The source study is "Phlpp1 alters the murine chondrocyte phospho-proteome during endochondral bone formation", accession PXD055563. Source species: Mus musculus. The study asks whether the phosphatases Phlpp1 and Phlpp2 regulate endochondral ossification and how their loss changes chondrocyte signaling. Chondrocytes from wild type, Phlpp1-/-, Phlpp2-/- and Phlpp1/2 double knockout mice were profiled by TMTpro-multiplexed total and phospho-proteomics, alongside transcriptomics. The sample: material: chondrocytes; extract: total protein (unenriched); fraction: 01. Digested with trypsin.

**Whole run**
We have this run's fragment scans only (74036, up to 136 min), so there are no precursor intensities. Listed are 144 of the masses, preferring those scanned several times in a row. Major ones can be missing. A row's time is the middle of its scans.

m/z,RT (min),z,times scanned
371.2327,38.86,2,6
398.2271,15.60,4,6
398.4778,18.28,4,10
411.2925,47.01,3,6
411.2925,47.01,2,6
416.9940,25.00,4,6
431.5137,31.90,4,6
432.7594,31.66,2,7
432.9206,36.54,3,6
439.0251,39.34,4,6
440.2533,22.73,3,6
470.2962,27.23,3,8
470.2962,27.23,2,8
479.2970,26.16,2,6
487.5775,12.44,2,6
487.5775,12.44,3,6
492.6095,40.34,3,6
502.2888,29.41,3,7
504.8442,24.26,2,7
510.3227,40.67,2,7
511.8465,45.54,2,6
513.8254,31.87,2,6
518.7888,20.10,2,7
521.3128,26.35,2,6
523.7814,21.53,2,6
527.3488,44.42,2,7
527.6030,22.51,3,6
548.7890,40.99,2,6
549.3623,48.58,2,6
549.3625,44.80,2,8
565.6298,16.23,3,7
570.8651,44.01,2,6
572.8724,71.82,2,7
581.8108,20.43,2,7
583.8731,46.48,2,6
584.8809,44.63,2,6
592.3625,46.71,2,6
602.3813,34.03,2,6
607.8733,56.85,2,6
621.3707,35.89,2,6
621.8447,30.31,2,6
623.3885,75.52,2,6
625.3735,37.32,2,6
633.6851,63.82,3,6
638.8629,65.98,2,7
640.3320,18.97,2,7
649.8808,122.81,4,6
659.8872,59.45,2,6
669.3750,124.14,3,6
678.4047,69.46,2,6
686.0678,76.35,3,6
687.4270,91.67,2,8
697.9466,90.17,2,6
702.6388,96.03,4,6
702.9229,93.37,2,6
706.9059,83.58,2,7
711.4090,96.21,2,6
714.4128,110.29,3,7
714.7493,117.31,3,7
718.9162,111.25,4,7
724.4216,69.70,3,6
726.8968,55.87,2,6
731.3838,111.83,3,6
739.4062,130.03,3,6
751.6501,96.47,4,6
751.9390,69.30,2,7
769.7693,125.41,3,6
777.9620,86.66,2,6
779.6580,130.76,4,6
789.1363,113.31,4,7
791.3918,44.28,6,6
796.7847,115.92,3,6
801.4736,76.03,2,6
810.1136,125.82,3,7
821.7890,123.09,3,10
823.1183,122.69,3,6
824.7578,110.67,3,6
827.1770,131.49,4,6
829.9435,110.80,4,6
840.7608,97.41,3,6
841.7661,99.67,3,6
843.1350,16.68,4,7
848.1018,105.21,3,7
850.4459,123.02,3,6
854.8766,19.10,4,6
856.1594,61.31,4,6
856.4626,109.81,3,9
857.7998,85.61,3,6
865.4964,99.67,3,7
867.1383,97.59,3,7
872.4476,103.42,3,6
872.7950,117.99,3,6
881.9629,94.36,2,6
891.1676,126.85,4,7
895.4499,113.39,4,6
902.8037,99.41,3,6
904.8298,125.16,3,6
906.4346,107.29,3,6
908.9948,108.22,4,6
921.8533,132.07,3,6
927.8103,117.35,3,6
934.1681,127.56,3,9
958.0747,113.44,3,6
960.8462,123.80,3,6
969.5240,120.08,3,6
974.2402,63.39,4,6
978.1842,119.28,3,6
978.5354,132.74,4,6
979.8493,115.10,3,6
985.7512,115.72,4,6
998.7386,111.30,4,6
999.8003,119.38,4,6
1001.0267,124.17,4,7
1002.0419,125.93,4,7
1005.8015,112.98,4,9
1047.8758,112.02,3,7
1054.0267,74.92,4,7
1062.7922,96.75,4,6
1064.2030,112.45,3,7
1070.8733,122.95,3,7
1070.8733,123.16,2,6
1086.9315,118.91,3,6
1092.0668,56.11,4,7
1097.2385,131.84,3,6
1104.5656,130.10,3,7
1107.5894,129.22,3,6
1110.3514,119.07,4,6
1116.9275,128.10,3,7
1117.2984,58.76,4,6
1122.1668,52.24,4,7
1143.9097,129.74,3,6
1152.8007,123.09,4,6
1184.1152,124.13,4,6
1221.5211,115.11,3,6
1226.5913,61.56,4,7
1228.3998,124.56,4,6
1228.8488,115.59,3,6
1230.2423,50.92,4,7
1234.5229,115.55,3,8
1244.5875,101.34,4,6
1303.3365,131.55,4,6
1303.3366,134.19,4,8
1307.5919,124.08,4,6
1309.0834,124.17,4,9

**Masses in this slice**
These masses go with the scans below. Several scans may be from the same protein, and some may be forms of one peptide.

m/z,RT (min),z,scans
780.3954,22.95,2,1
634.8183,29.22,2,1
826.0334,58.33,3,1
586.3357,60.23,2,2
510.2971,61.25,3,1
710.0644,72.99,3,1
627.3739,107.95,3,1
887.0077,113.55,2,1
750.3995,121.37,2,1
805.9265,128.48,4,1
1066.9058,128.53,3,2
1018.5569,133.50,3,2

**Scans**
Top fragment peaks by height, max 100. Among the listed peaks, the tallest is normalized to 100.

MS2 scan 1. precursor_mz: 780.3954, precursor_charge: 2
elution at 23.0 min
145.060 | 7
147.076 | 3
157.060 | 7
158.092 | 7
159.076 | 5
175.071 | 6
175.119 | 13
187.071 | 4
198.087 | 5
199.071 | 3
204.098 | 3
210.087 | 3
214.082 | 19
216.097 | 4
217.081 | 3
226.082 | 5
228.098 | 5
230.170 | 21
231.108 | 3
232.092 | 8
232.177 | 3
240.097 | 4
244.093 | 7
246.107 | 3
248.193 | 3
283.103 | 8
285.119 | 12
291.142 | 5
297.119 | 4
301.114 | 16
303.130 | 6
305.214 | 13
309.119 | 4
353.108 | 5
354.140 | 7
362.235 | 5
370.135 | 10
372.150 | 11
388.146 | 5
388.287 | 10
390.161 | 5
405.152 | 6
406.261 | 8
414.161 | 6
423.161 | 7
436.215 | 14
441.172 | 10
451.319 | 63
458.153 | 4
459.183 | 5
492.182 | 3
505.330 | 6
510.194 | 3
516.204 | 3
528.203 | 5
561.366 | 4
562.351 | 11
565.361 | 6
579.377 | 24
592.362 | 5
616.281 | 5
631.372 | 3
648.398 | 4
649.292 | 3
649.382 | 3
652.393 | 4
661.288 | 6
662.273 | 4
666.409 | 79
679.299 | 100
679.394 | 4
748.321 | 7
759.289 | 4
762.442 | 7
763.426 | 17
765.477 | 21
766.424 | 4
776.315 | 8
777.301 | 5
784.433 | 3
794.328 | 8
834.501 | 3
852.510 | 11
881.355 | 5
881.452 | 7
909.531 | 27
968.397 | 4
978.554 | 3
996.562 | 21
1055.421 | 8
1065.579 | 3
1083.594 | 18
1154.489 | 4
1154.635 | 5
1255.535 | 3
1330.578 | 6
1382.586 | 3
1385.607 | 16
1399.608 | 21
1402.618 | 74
Peptide: SSSGSASSGSVSQK[+304.2071] (0.99)
Source protein: Mediator of RNA polymerase II transcription subunit 1 (Med1, Q925J9)
Peak annotations:
- y1, 451.319
- y2, 579.377
- y3, 666.409
- y4, 765.477
- y5, 852.510
- y6, 909.531
- y7, 996.562
- y8, 1083.594
- y9, 1154.635
- b2, 175.071
- y2-H2O, 561.366
- y2-NH3, 562.351
- y3-H2O, 648.398
- y3-NH3, 649.382
- y5-H2O, 834.501
- y7-H2O, 978.554
- y8-H2O, 1065.579
- b2-H2O, 157.060
- b3-H2O, 244.093
- b4-H2O, 301.114
- b5-H2O, 388.146
- b6-H2O, 459.183
- b10-H2O, 777.301
- a2, 147.076
- GSA-H2O internal, 198.087
- SSG-H2O internal, 214.082
- GSA internal, 216.097
- SAS-H2O internal, 228.098
- SSG internal, 232.092
- SAS internal, 246.107
- SGSA internal, 303.130
- tag ion, 305.214

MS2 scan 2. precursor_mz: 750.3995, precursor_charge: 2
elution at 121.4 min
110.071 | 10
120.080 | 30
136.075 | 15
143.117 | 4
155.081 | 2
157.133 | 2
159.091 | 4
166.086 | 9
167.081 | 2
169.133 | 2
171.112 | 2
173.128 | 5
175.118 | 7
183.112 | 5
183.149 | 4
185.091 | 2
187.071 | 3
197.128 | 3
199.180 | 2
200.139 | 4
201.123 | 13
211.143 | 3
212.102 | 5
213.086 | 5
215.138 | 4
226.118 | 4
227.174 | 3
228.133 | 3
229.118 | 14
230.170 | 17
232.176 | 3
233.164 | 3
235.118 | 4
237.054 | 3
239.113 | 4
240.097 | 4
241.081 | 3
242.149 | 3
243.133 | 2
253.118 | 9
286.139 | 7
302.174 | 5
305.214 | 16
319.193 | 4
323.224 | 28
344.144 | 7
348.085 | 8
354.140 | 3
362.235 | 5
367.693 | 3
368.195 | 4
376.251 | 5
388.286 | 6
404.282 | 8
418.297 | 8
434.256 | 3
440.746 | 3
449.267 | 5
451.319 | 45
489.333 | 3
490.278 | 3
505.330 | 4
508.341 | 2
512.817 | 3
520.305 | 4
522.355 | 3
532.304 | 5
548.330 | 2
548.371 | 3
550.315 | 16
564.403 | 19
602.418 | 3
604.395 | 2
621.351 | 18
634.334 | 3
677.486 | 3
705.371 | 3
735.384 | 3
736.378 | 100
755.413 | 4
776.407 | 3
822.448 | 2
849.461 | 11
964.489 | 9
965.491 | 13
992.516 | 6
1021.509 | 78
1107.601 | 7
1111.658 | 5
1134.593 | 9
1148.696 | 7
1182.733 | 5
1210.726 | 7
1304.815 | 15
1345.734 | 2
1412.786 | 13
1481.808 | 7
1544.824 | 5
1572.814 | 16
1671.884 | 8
Peptide: [+304.2071]-GSTADLDGLLSF (0.99)
Source protein: Transient receptor potential cation channel subfamily V member 4 (Trpv4, Q9EPK8)
Peak annotations:
- y1, 166.086
- y2, 253.118
- b1, 362.235
- b2, 449.267
- b3, 550.315
- b4, 621.351
- b5, 736.378
- b6, 849.461
- b7, 964.489
- b8, 1021.509
- b9, 1134.593
- b3-H2O, 532.304
- LDG internal, 286.139
- DLD internal, 344.144
- imm(F), 120.080
- tag ion, 305.214

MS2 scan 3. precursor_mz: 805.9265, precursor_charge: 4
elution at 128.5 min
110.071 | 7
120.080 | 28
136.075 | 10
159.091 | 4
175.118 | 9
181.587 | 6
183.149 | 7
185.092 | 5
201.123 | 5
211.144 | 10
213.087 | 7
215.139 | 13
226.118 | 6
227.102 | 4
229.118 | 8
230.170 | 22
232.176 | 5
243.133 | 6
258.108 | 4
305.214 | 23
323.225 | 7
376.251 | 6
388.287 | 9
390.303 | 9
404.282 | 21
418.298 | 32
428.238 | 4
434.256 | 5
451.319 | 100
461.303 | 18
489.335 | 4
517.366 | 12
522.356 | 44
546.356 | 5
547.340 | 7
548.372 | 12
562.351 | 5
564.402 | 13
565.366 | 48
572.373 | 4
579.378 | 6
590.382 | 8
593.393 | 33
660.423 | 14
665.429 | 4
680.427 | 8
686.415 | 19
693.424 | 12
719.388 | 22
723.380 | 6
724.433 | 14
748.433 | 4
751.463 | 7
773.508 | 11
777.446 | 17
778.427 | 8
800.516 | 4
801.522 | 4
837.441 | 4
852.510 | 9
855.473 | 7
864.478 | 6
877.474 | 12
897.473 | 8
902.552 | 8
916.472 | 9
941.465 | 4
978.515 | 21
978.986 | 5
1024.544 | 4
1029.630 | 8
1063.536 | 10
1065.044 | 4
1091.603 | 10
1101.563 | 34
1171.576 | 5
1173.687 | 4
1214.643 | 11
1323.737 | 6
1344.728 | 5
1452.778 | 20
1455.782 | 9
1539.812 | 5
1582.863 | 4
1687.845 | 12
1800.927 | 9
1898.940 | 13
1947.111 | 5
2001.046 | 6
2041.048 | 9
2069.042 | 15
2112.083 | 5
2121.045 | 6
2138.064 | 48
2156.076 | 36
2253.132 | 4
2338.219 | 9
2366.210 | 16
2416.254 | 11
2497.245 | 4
Peptide: [+304.2071]-LFPDSNLETVLNNDGLSPLMMAAK[+304.2071] with a sodium ion in place of a proton (+21.982 Da) (unlocalised) (0.90)
Source protein: Transient receptor potential cation channel subfamily V member 4 (Trpv4, Q9EPK8)
Peak annotations:
- y1, 451.319
- y2, 522.356
- y3, 593.393
- y4, 724.433
- y5, 855.473
- y5++, 428.238
- y13, 1687.845
- y14, 1800.927
- y16, 2001.046
- b1, 418.298
- b2, 565.366
- b4, 777.446
- b5, 864.478
- b6, 978.515
- b7, 1091.603
- b14, 1898.940
- b16, 2069.042
- b17, 2156.076
- b18, 2253.132
- b19, 2366.210
- b20, 2497.245
- y17-H2O, 2112.083
- b17-H2O, 2138.064
- a1, 390.303
- a16, 2041.048
- a19, 2338.219
- PL-CO internal, 183.149
- SP internal, 185.092
- TV internal, 201.123
- PL internal, 211.144
- PD internal, 213.087
- LE-CO internal, 215.139
- LE internal, 243.133
- imm(F), 120.080
- tag ion, 305.214

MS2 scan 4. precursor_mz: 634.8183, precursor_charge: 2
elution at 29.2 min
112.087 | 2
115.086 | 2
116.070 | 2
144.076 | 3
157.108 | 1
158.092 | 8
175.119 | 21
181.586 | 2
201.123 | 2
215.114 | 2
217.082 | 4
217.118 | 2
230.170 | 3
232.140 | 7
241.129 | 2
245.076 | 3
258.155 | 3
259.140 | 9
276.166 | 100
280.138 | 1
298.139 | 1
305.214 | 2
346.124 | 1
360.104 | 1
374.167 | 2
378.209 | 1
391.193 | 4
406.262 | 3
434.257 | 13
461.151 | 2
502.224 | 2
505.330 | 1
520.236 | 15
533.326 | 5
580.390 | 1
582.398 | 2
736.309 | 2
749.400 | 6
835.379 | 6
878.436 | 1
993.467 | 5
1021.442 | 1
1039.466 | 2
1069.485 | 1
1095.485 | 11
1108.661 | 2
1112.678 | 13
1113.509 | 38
Peptide: [+304.2071]-EVTDEDTR (0.99)
Source protein: Transient receptor potential cation channel subfamily V member 4 (Trpv4, Q9EPK8)
Peak annotations:
- y1, 175.119
- y2, 276.166
- y3, 391.193
- y4, 520.236
- y6, 736.309
- y7, 835.379
- b1, 434.257
- b2, 533.326
- b4, 749.400
- b5, 878.436
- b6, 993.467
- y1-H2O, 157.108
- y1-NH3, 158.092
- y2-H2O, 258.155
- y2-NH3, 259.140
- y3-NH3, 374.167
- y4-H2O, 502.224
- a1, 406.262
- a2, 505.330
- VT internal, 201.123
- TD internal, 217.082
- DE internal, 245.076
- TDE internal, 346.124
- DED internal, 360.104
- TDED internal, 461.151
- imm(R-NH3), 112.087
- tag ion, 305.214

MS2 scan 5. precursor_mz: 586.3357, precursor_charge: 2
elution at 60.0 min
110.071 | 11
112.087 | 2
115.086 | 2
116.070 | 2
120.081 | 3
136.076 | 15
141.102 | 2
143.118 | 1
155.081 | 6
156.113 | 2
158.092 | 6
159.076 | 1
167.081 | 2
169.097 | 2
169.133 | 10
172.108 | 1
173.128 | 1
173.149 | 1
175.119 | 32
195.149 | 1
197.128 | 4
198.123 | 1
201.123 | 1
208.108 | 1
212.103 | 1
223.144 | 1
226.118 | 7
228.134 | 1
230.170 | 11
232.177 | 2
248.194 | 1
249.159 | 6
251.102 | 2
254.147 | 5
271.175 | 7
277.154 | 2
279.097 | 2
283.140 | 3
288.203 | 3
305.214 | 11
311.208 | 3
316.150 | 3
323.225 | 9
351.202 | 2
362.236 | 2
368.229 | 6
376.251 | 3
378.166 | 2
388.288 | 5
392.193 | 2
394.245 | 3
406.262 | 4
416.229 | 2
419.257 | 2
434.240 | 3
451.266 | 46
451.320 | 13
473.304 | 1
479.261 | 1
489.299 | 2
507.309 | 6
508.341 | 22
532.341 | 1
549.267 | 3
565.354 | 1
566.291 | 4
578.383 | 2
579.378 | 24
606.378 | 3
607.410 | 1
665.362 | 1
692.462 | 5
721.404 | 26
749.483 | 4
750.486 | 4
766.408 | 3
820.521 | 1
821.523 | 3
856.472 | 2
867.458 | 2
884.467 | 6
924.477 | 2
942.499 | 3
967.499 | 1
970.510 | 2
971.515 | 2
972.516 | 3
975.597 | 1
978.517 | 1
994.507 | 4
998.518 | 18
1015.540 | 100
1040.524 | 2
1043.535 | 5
Peptide: [+304.2071]-TTVDYLR (0.99)
Source protein: Transient receptor potential cation channel subfamily V member 4 (Trpv4, Q9EPK8)
Peak annotations:
- y1, 175.119
- y2, 288.203
- y3, 451.266
- y4, 566.291
- y5, 665.362
- y6, 766.408
- b1, 406.262
- b2, 507.309
- b3, 606.378
- b4, 721.404
- b5, 884.467
- y1-NH3, 158.092
- y2-NH3, 271.175
- y3-NH3, 434.240
- y4-NH3, 549.267
- b2-H2O, 489.299
- a3, 578.383
- a5, 856.472
- TVD internal, 316.150
- VDY internal, 378.166
- imm(R-NH3), 112.087
- imm(Y), 136.076
- tag ion, 305.214

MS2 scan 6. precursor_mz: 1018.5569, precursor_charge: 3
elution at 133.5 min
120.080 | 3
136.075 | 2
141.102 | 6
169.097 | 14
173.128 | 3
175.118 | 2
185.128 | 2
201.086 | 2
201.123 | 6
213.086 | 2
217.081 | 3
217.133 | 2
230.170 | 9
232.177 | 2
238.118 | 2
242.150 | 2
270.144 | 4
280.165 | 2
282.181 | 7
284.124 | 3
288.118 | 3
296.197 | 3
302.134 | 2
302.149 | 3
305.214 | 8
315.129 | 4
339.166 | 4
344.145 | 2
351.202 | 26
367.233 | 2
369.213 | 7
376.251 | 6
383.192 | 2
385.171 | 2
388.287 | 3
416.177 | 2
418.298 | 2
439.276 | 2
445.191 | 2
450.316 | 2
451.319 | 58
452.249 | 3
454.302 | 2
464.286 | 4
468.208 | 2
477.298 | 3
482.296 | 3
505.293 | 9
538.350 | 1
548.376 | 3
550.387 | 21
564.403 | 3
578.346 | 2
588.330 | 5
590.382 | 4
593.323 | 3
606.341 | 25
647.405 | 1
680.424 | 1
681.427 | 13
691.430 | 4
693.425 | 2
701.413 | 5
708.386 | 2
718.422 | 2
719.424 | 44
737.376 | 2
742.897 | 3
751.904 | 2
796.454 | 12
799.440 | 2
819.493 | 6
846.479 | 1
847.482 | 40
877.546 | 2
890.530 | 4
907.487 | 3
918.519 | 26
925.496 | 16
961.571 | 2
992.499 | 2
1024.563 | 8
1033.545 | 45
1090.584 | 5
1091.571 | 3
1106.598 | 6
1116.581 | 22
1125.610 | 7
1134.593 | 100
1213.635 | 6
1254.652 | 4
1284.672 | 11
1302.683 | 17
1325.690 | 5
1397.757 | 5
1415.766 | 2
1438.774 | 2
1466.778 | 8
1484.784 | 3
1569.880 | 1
Peptide: [+304.2071]-AETIQADTPALSLIAETVEDMVK[+304.2071] (0.99)
Source protein: Mediator of RNA polymerase II transcription subunit 1 (Med1, Q925J9)
Peak annotations:
- y1, 451.319
- y2, 550.387
- y3, 681.427
- y4, 796.454
- y5, 925.496
- y6, 1024.563
- y7, 1125.610
- y8, 1254.652
- y9, 1325.690
- y10, 1438.774
- b1, 376.251
- b2, 505.293
- b3, 606.341
- b4, 719.424
- b5, 847.482
- b6, 918.519
- b7, 1033.545
- b8, 1134.593
- b10, 1302.683
- b11, 1415.766
- y5-H2O, 907.487
- b3-H2O, 588.330
- b4-H2O, 701.413
- b8-H2O, 1116.581
- b9-H2O, 1213.635
- b10-H2O, 1284.672
- b11-H2O, 1397.757
- b12-H2O, 1484.784
- a2, 477.298
- a3, 578.346
- a4, 691.430
- a5, 819.493
- a6, 890.530
- a8, 1106.598
- PA-CO internal, 141.102
- PA internal, 169.097
- LS-CO internal, 173.128
- AL internal, 185.128
- AE internal, 201.086
- LS internal, 201.123
- DT internal, 217.081
- IQ internal, 242.150
- TPA internal, 270.144
- PAL internal, 282.181
- AET-H2O internal, 284.124
- ADT internal, 288.118
- AET internal, 302.134
- QAD internal, 315.129
- VED internal, 344.145
- PALS internal, 369.213
- ADTP internal, 385.171
- QADT internal, 416.177
- TVED internal, 445.191
- PALSL internal, 482.296
- tag ion, 305.214

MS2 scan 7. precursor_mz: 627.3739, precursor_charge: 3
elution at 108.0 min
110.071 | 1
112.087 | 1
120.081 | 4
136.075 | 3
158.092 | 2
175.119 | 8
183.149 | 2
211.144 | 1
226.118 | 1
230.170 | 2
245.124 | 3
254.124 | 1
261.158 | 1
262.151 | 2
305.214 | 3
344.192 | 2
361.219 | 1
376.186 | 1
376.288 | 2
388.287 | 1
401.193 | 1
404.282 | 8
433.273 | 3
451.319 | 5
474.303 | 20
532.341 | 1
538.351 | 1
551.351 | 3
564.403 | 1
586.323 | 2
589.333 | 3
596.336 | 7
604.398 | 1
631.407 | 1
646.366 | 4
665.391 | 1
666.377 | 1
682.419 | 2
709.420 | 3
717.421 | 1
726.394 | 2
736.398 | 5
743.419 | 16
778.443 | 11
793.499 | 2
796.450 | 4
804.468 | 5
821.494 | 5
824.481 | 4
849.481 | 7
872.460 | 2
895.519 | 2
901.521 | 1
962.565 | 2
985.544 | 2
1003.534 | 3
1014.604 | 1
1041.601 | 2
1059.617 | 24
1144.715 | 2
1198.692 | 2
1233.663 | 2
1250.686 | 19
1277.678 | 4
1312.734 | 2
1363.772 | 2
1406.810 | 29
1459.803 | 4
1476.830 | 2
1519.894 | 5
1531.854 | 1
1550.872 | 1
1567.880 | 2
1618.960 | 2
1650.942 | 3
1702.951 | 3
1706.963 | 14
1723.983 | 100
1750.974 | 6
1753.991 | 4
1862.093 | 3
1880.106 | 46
Peptide: [+304.2071]-VFNRPILFDIVSR (0.99)
Source protein: Transient receptor potential cation channel subfamily V member 4 (Trpv4, Q9EPK8)
Peak annotations:
- y1, 175.119
- y2, 262.151
- y3, 361.219
- y4, 474.303
- y5, 589.333
- y6, 736.398
- y7, 849.481
- y8, 962.565
- y9, 1059.617
- y12, 1476.830
- b1, 404.282
- b2, 551.351
- b3, 665.391
- b4, 821.494
- b7, 1144.715
- b9, 1406.810
- b10, 1519.894
- b11, 1618.960
- y1-NH3, 158.092
- y2-NH3, 245.124
- y3-NH3, 344.192
- y9-H2O, 1041.601
- y10-NH3, 1198.692
- y11-NH3, 1312.734
- y12-NH3, 1459.803
- b4-NH3, 804.468
- b5-NH3, 901.521
- b6-NH3, 1014.604
- a1, 376.288
- a4, 793.499
- p, 1880.106
- LFD internal, 376.186
- PILFD internal, 586.323
- imm(R-NH3), 112.087
- imm(F), 120.081
- tag ion, 305.214
Likely interfering peptide: [+304.2071]-GAYLSVLEPPQFVR, 3+, precursor 627.36. Ions: b2 433.273, b3 596.336, y5 646.366, b4 709.420, y6 743.419, b5 796.450, y7 872.460, b6 895.519, y8 985.544

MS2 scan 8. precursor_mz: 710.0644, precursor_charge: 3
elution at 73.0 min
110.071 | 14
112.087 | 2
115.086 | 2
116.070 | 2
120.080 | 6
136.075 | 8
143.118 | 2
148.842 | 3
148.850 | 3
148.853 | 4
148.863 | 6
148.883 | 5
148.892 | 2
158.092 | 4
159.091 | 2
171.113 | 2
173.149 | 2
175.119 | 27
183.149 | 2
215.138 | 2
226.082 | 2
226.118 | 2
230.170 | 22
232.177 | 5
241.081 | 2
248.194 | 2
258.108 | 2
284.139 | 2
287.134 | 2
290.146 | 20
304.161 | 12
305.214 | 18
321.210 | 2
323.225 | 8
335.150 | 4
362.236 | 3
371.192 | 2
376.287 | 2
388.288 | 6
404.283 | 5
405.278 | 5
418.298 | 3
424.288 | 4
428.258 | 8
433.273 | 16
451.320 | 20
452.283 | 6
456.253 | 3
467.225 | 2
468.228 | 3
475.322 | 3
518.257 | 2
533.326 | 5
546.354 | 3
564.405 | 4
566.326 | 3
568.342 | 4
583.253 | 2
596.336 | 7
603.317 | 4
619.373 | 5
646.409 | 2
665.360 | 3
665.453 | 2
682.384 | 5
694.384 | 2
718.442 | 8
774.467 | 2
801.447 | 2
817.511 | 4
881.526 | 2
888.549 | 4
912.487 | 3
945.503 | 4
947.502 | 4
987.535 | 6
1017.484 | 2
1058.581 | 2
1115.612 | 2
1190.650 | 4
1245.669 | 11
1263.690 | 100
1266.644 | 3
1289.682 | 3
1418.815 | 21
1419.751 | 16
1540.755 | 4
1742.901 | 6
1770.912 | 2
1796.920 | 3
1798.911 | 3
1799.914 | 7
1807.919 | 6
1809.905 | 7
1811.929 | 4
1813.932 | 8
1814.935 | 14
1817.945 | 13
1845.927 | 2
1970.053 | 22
Peptide: [+304.2071]-FNQNRPWSETIK[+304.2071] (0.90)
Source protein: Mediator of RNA polymerase II transcription subunit 1 (Med1, Q925J9)
Peak annotations:
- y1, 451.320
- y2, 564.405
- y3, 665.453
- y5, 881.526
- b1, 452.283
- b2, 566.326
- b3, 694.384
- b5-NH3, 947.502
- a1, 424.288
- imm(R-NH3), 112.087
- imm(F), 120.080
- imm(W), 159.091
- tag ion, 305.214
Likely interfering peptide: [+304.2071]-GLGSVVAVEER, 2+, precursor 710.41. Ions: y1 175.119, y2 304.161, b2 475.322, b4 619.373, b5 718.442, y7 801.447, b6 817.511, b7 888.549, y9 945.503, y10 1058.581

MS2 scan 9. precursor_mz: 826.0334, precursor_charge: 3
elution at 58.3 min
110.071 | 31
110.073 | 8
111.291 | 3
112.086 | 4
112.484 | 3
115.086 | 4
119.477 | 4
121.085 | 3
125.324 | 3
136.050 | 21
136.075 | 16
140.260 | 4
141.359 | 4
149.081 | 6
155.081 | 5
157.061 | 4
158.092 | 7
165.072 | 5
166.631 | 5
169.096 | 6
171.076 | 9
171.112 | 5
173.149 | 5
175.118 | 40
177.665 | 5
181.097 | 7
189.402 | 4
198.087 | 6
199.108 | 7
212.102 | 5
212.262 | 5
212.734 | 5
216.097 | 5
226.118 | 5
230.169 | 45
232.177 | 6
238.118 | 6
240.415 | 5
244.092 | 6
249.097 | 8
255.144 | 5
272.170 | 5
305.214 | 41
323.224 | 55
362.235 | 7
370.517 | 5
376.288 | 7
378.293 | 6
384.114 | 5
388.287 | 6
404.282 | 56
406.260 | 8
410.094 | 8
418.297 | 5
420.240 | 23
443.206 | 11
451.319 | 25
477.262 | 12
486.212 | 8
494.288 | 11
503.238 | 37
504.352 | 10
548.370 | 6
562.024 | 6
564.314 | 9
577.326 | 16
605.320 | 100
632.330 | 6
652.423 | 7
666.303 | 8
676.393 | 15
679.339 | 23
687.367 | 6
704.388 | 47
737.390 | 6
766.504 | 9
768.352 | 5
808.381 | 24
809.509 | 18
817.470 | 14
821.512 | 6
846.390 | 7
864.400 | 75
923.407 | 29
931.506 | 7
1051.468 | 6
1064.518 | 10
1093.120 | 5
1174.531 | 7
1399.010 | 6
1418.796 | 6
Peptide: [+304.2071]-VC[+57.0215]DEDQSNC[+57.0215]TVPTYPAC[+57.0215]R (0.99)
Source protein: Transient receptor potential cation channel subfamily V member 4 (Trpv4, Q9EPK8)
Peak annotations:
- y1, 175.118
- y4, 503.238
- y5, 666.303
- y7, 864.400
- y9, 1064.518
- b1, 404.282
- b2, 564.314
- b3, 679.339
- b4, 808.381
- b5, 923.407
- b6, 1051.468
- y1-NH3, 158.092
- y4-NH3, 486.212
- y7-H2O, 846.390
- a1, 376.288
- imm(R-NH3), 112.086
- imm(Y), 136.075
- tag ion, 305.214

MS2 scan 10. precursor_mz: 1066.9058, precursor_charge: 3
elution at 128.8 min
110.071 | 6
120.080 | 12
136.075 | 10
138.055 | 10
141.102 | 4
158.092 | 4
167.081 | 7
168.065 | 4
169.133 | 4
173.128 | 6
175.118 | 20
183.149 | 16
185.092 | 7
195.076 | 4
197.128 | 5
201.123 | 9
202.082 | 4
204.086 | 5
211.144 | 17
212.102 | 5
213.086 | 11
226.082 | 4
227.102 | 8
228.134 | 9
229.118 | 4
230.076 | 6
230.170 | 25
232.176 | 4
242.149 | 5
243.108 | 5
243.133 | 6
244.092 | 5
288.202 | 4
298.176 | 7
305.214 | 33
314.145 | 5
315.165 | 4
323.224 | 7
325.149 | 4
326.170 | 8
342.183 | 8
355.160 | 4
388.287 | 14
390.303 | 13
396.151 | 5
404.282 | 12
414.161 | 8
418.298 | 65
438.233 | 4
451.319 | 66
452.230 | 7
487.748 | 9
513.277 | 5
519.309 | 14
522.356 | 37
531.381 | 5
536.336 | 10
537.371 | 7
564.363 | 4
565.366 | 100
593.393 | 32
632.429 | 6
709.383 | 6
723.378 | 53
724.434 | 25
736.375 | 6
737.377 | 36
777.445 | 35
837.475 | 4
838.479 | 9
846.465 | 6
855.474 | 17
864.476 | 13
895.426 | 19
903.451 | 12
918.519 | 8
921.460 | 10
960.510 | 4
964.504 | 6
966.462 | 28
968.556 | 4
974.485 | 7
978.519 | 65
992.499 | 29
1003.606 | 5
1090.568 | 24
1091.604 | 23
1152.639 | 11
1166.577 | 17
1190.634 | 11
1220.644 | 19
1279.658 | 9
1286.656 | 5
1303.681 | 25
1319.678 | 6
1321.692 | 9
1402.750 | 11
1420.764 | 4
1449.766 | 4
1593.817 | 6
Compared with scan 3, this peptide measures about 21.98 Da lighter. The peaks in common include scan 3's b5, b6, b7, y1, y2, y3, y4 and y5.
Peptide: [+304.2071]-LFPDSNLETVLNNDGLSPLMMAAK[+304.2071] (0.99)
Source protein: Transient receptor potential cation channel subfamily V member 4 (Trpv4, Q9EPK8)
Peak annotations:
- y1, 451.319
- y2, 522.356
- y3, 593.393
- y4, 724.434
- y5, 855.474
- y6, 968.556
- y8, 1152.639
- b1, 418.298
- b2, 565.366
- b4, 777.445
- b5, 864.476
- b6, 978.519
- b7, 1091.604
- b8, 1220.644
- b9, 1321.692
- b10, 1420.764
- b5-H2O, 846.465
- b6-H2O, 960.510
- b9-H2O, 1303.681
- b10-H2O, 1402.750
- a1, 390.303
- a2, 537.371
- SP-H2O internal, 167.081
- TV-CO internal, 173.128
- PL-CO internal, 183.149
- SP internal, 185.092
- TV internal, 201.123
- SN internal, 202.082
- PL internal, 211.144
- PD internal, 213.086
- NL internal, 228.134
- ND internal, 230.076
- LE internal, 243.133
- LSP internal, 298.176
- SNL internal, 315.165
- PLM internal, 342.183
- PDSN internal, 414.161
- imm(F), 120.080
- tag ion, 305.214

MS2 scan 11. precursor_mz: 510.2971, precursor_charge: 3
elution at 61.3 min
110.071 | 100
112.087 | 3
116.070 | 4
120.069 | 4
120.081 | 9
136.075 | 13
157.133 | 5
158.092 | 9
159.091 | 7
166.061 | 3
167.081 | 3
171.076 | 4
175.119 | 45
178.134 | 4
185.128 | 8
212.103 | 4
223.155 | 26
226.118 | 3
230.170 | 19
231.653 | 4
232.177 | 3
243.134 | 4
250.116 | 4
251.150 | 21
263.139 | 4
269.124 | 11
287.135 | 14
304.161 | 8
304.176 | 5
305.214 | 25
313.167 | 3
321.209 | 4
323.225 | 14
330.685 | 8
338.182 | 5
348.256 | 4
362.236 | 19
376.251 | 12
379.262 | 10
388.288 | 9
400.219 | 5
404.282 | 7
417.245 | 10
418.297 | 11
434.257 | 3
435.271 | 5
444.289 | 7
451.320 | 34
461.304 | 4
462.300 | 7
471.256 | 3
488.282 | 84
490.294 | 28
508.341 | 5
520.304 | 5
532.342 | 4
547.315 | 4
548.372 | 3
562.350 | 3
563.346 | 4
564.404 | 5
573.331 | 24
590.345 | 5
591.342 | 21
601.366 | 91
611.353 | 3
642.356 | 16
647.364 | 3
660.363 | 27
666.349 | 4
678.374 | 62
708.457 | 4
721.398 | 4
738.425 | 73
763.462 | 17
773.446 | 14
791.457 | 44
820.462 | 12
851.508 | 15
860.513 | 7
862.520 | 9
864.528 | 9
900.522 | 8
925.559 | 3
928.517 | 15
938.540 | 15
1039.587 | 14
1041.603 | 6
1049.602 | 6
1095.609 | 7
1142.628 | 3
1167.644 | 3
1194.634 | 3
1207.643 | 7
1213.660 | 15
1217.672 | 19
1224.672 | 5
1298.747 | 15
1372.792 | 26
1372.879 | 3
Peptide: [+304.2071]-GQTSLHIAIER (0.99)
Source protein: Transient receptor potential cation channel subfamily V member 4 (Trpv4, Q9EPK8)
Peak annotations:
- y1, 175.119
- y2, 304.161
- y3, 417.245
- y4, 488.282
- y5, 601.366
- y6, 738.425
- y7, 851.508
- y8, 938.540
- y9, 1039.587
- y10, 1167.644
- b1, 362.236
- b2, 490.294
- b3, 591.342
- b4, 678.374
- b5, 791.457
- b6, 928.517
- b7, 1041.603
- y1-NH3, 158.092
- y2-NH3, 287.135
- y3-NH3, 400.219
- y4-NH3, 471.256
- y6-NH3, 721.398
- b3-H2O, 573.331
- b4-H2O, 660.363
- b5-H2O, 773.446
- b8-NH3, 1095.609
- a2, 462.300
- a3, 563.346
- a5, 763.462
- a6, 900.522
- IA-CO internal, 157.133
- IA internal, 185.128
- LH-CO internal, 223.155
- IE internal, 243.134
- LH internal, 251.150
- SLH internal, 338.182
- LHIA internal, 435.271
- imm(H), 110.071
- imm(R-NH3), 112.087
- tag ion, 305.214

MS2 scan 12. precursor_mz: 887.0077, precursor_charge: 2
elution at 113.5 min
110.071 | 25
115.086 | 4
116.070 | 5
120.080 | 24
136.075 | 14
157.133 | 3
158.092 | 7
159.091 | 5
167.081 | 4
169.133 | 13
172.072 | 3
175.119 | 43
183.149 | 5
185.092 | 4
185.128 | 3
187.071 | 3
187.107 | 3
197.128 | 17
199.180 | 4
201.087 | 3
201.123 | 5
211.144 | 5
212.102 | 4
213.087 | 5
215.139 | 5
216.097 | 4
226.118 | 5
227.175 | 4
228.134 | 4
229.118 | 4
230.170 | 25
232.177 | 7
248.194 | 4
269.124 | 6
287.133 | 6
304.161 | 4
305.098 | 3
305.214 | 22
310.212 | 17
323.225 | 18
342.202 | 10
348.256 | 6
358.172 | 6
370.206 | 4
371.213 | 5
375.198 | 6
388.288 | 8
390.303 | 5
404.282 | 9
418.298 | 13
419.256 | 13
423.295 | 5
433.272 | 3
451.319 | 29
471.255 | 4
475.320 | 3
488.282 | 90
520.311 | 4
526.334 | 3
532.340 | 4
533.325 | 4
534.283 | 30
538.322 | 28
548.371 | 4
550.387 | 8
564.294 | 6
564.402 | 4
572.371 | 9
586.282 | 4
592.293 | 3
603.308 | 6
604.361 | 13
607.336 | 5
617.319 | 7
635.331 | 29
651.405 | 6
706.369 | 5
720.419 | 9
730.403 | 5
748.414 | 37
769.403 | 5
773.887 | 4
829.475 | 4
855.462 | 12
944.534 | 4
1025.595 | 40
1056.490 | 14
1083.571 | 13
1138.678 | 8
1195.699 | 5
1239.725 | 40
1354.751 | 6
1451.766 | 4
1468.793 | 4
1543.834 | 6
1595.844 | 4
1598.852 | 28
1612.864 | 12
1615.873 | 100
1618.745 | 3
Peptide: [+304.2071]-NDTIPVLLDIAER (0.99)
Source protein: Transient receptor potential cation channel subfamily V member 4 (Trpv4, Q9EPK8)
Peak annotations:
- y1, 175.119
- y2, 304.161
- y3, 375.198
- y4, 488.282
- y5, 603.308
- y7, 829.475
- y9, 1025.595
- y10, 1138.678
- y11, 1239.725
- y12, 1354.751
- b1, 419.256
- b2, 534.283
- b3, 635.331
- b4, 748.414
- b6, 944.534
- y1-NH3, 158.092
- y2-NH3, 287.133
- y3-NH3, 358.172
- y4-NH3, 471.255
- y5-NH3, 586.282
- b3-H2O, 617.319
- b4-H2O, 730.403
- a3, 607.336
- a4, 720.419
- IPV internal, 310.212
- LLD internal, 342.202
- IPVL internal, 423.295
- PVLLD internal, 538.322
- PVLLDI internal, 651.405
- tag ion, 305.214

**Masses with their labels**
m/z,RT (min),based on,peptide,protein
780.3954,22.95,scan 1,SSSGSASSGSVSQK[+304.2071],Med1
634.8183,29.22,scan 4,[+304.2071]-EVTDEDTR,Trpv4
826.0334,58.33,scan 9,[+304.2071]-VC[+57.0215]DEDQSNC[+57.0215]TVPTYPAC[+57.0215]R,Trpv4
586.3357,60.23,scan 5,[+304.2071]-TTVDYLR,Trpv4
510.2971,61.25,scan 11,[+304.2071]-GQTSLHIAIER,Trpv4
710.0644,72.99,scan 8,[+304.2071]-FNQNRPWSETIK[+304.2071],Med1
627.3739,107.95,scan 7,[+304.2071]-VFNRPILFDIVSR,Trpv4
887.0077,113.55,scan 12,[+304.2071]-NDTIPVLLDIAER,Trpv4
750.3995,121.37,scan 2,[+304.2071]-GSTADLDGLLSF,Trpv4
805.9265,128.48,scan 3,"[+304.2071]-LFPDSNLETVLNNDGLSPLMMAAK[+304.2071] plus a sodium ion in place of a proton (+21.982 Da), site not determined",Trpv4
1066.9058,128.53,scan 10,[+304.2071]-LFPDSNLETVLNNDGLSPLMMAAK[+304.2071],Trpv4
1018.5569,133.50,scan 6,[+304.2071]-AETIQADTPALSLIAETVEDMVK[+304.2071],Med1

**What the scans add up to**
- Scans 1, 6 and 8: 3 peptides of Mediator of RNA polymerase II transcription subunit 1 (Med1, Q925J9). These scans cover residues 27-38, 515-537 and 1247-1260 of its 1575 residues.
- Scans 2, 3, 4, 5, 7, 9, 10, 11 and 12: 8 peptides of Transient receptor potential cation channel subfamily V member 4 (Trpv4, Q9EPK8). These scans cover residues 148-172, 207-219, 238-248, 356-379, 393-400, 504-510 and 644-661 of its 871 residues.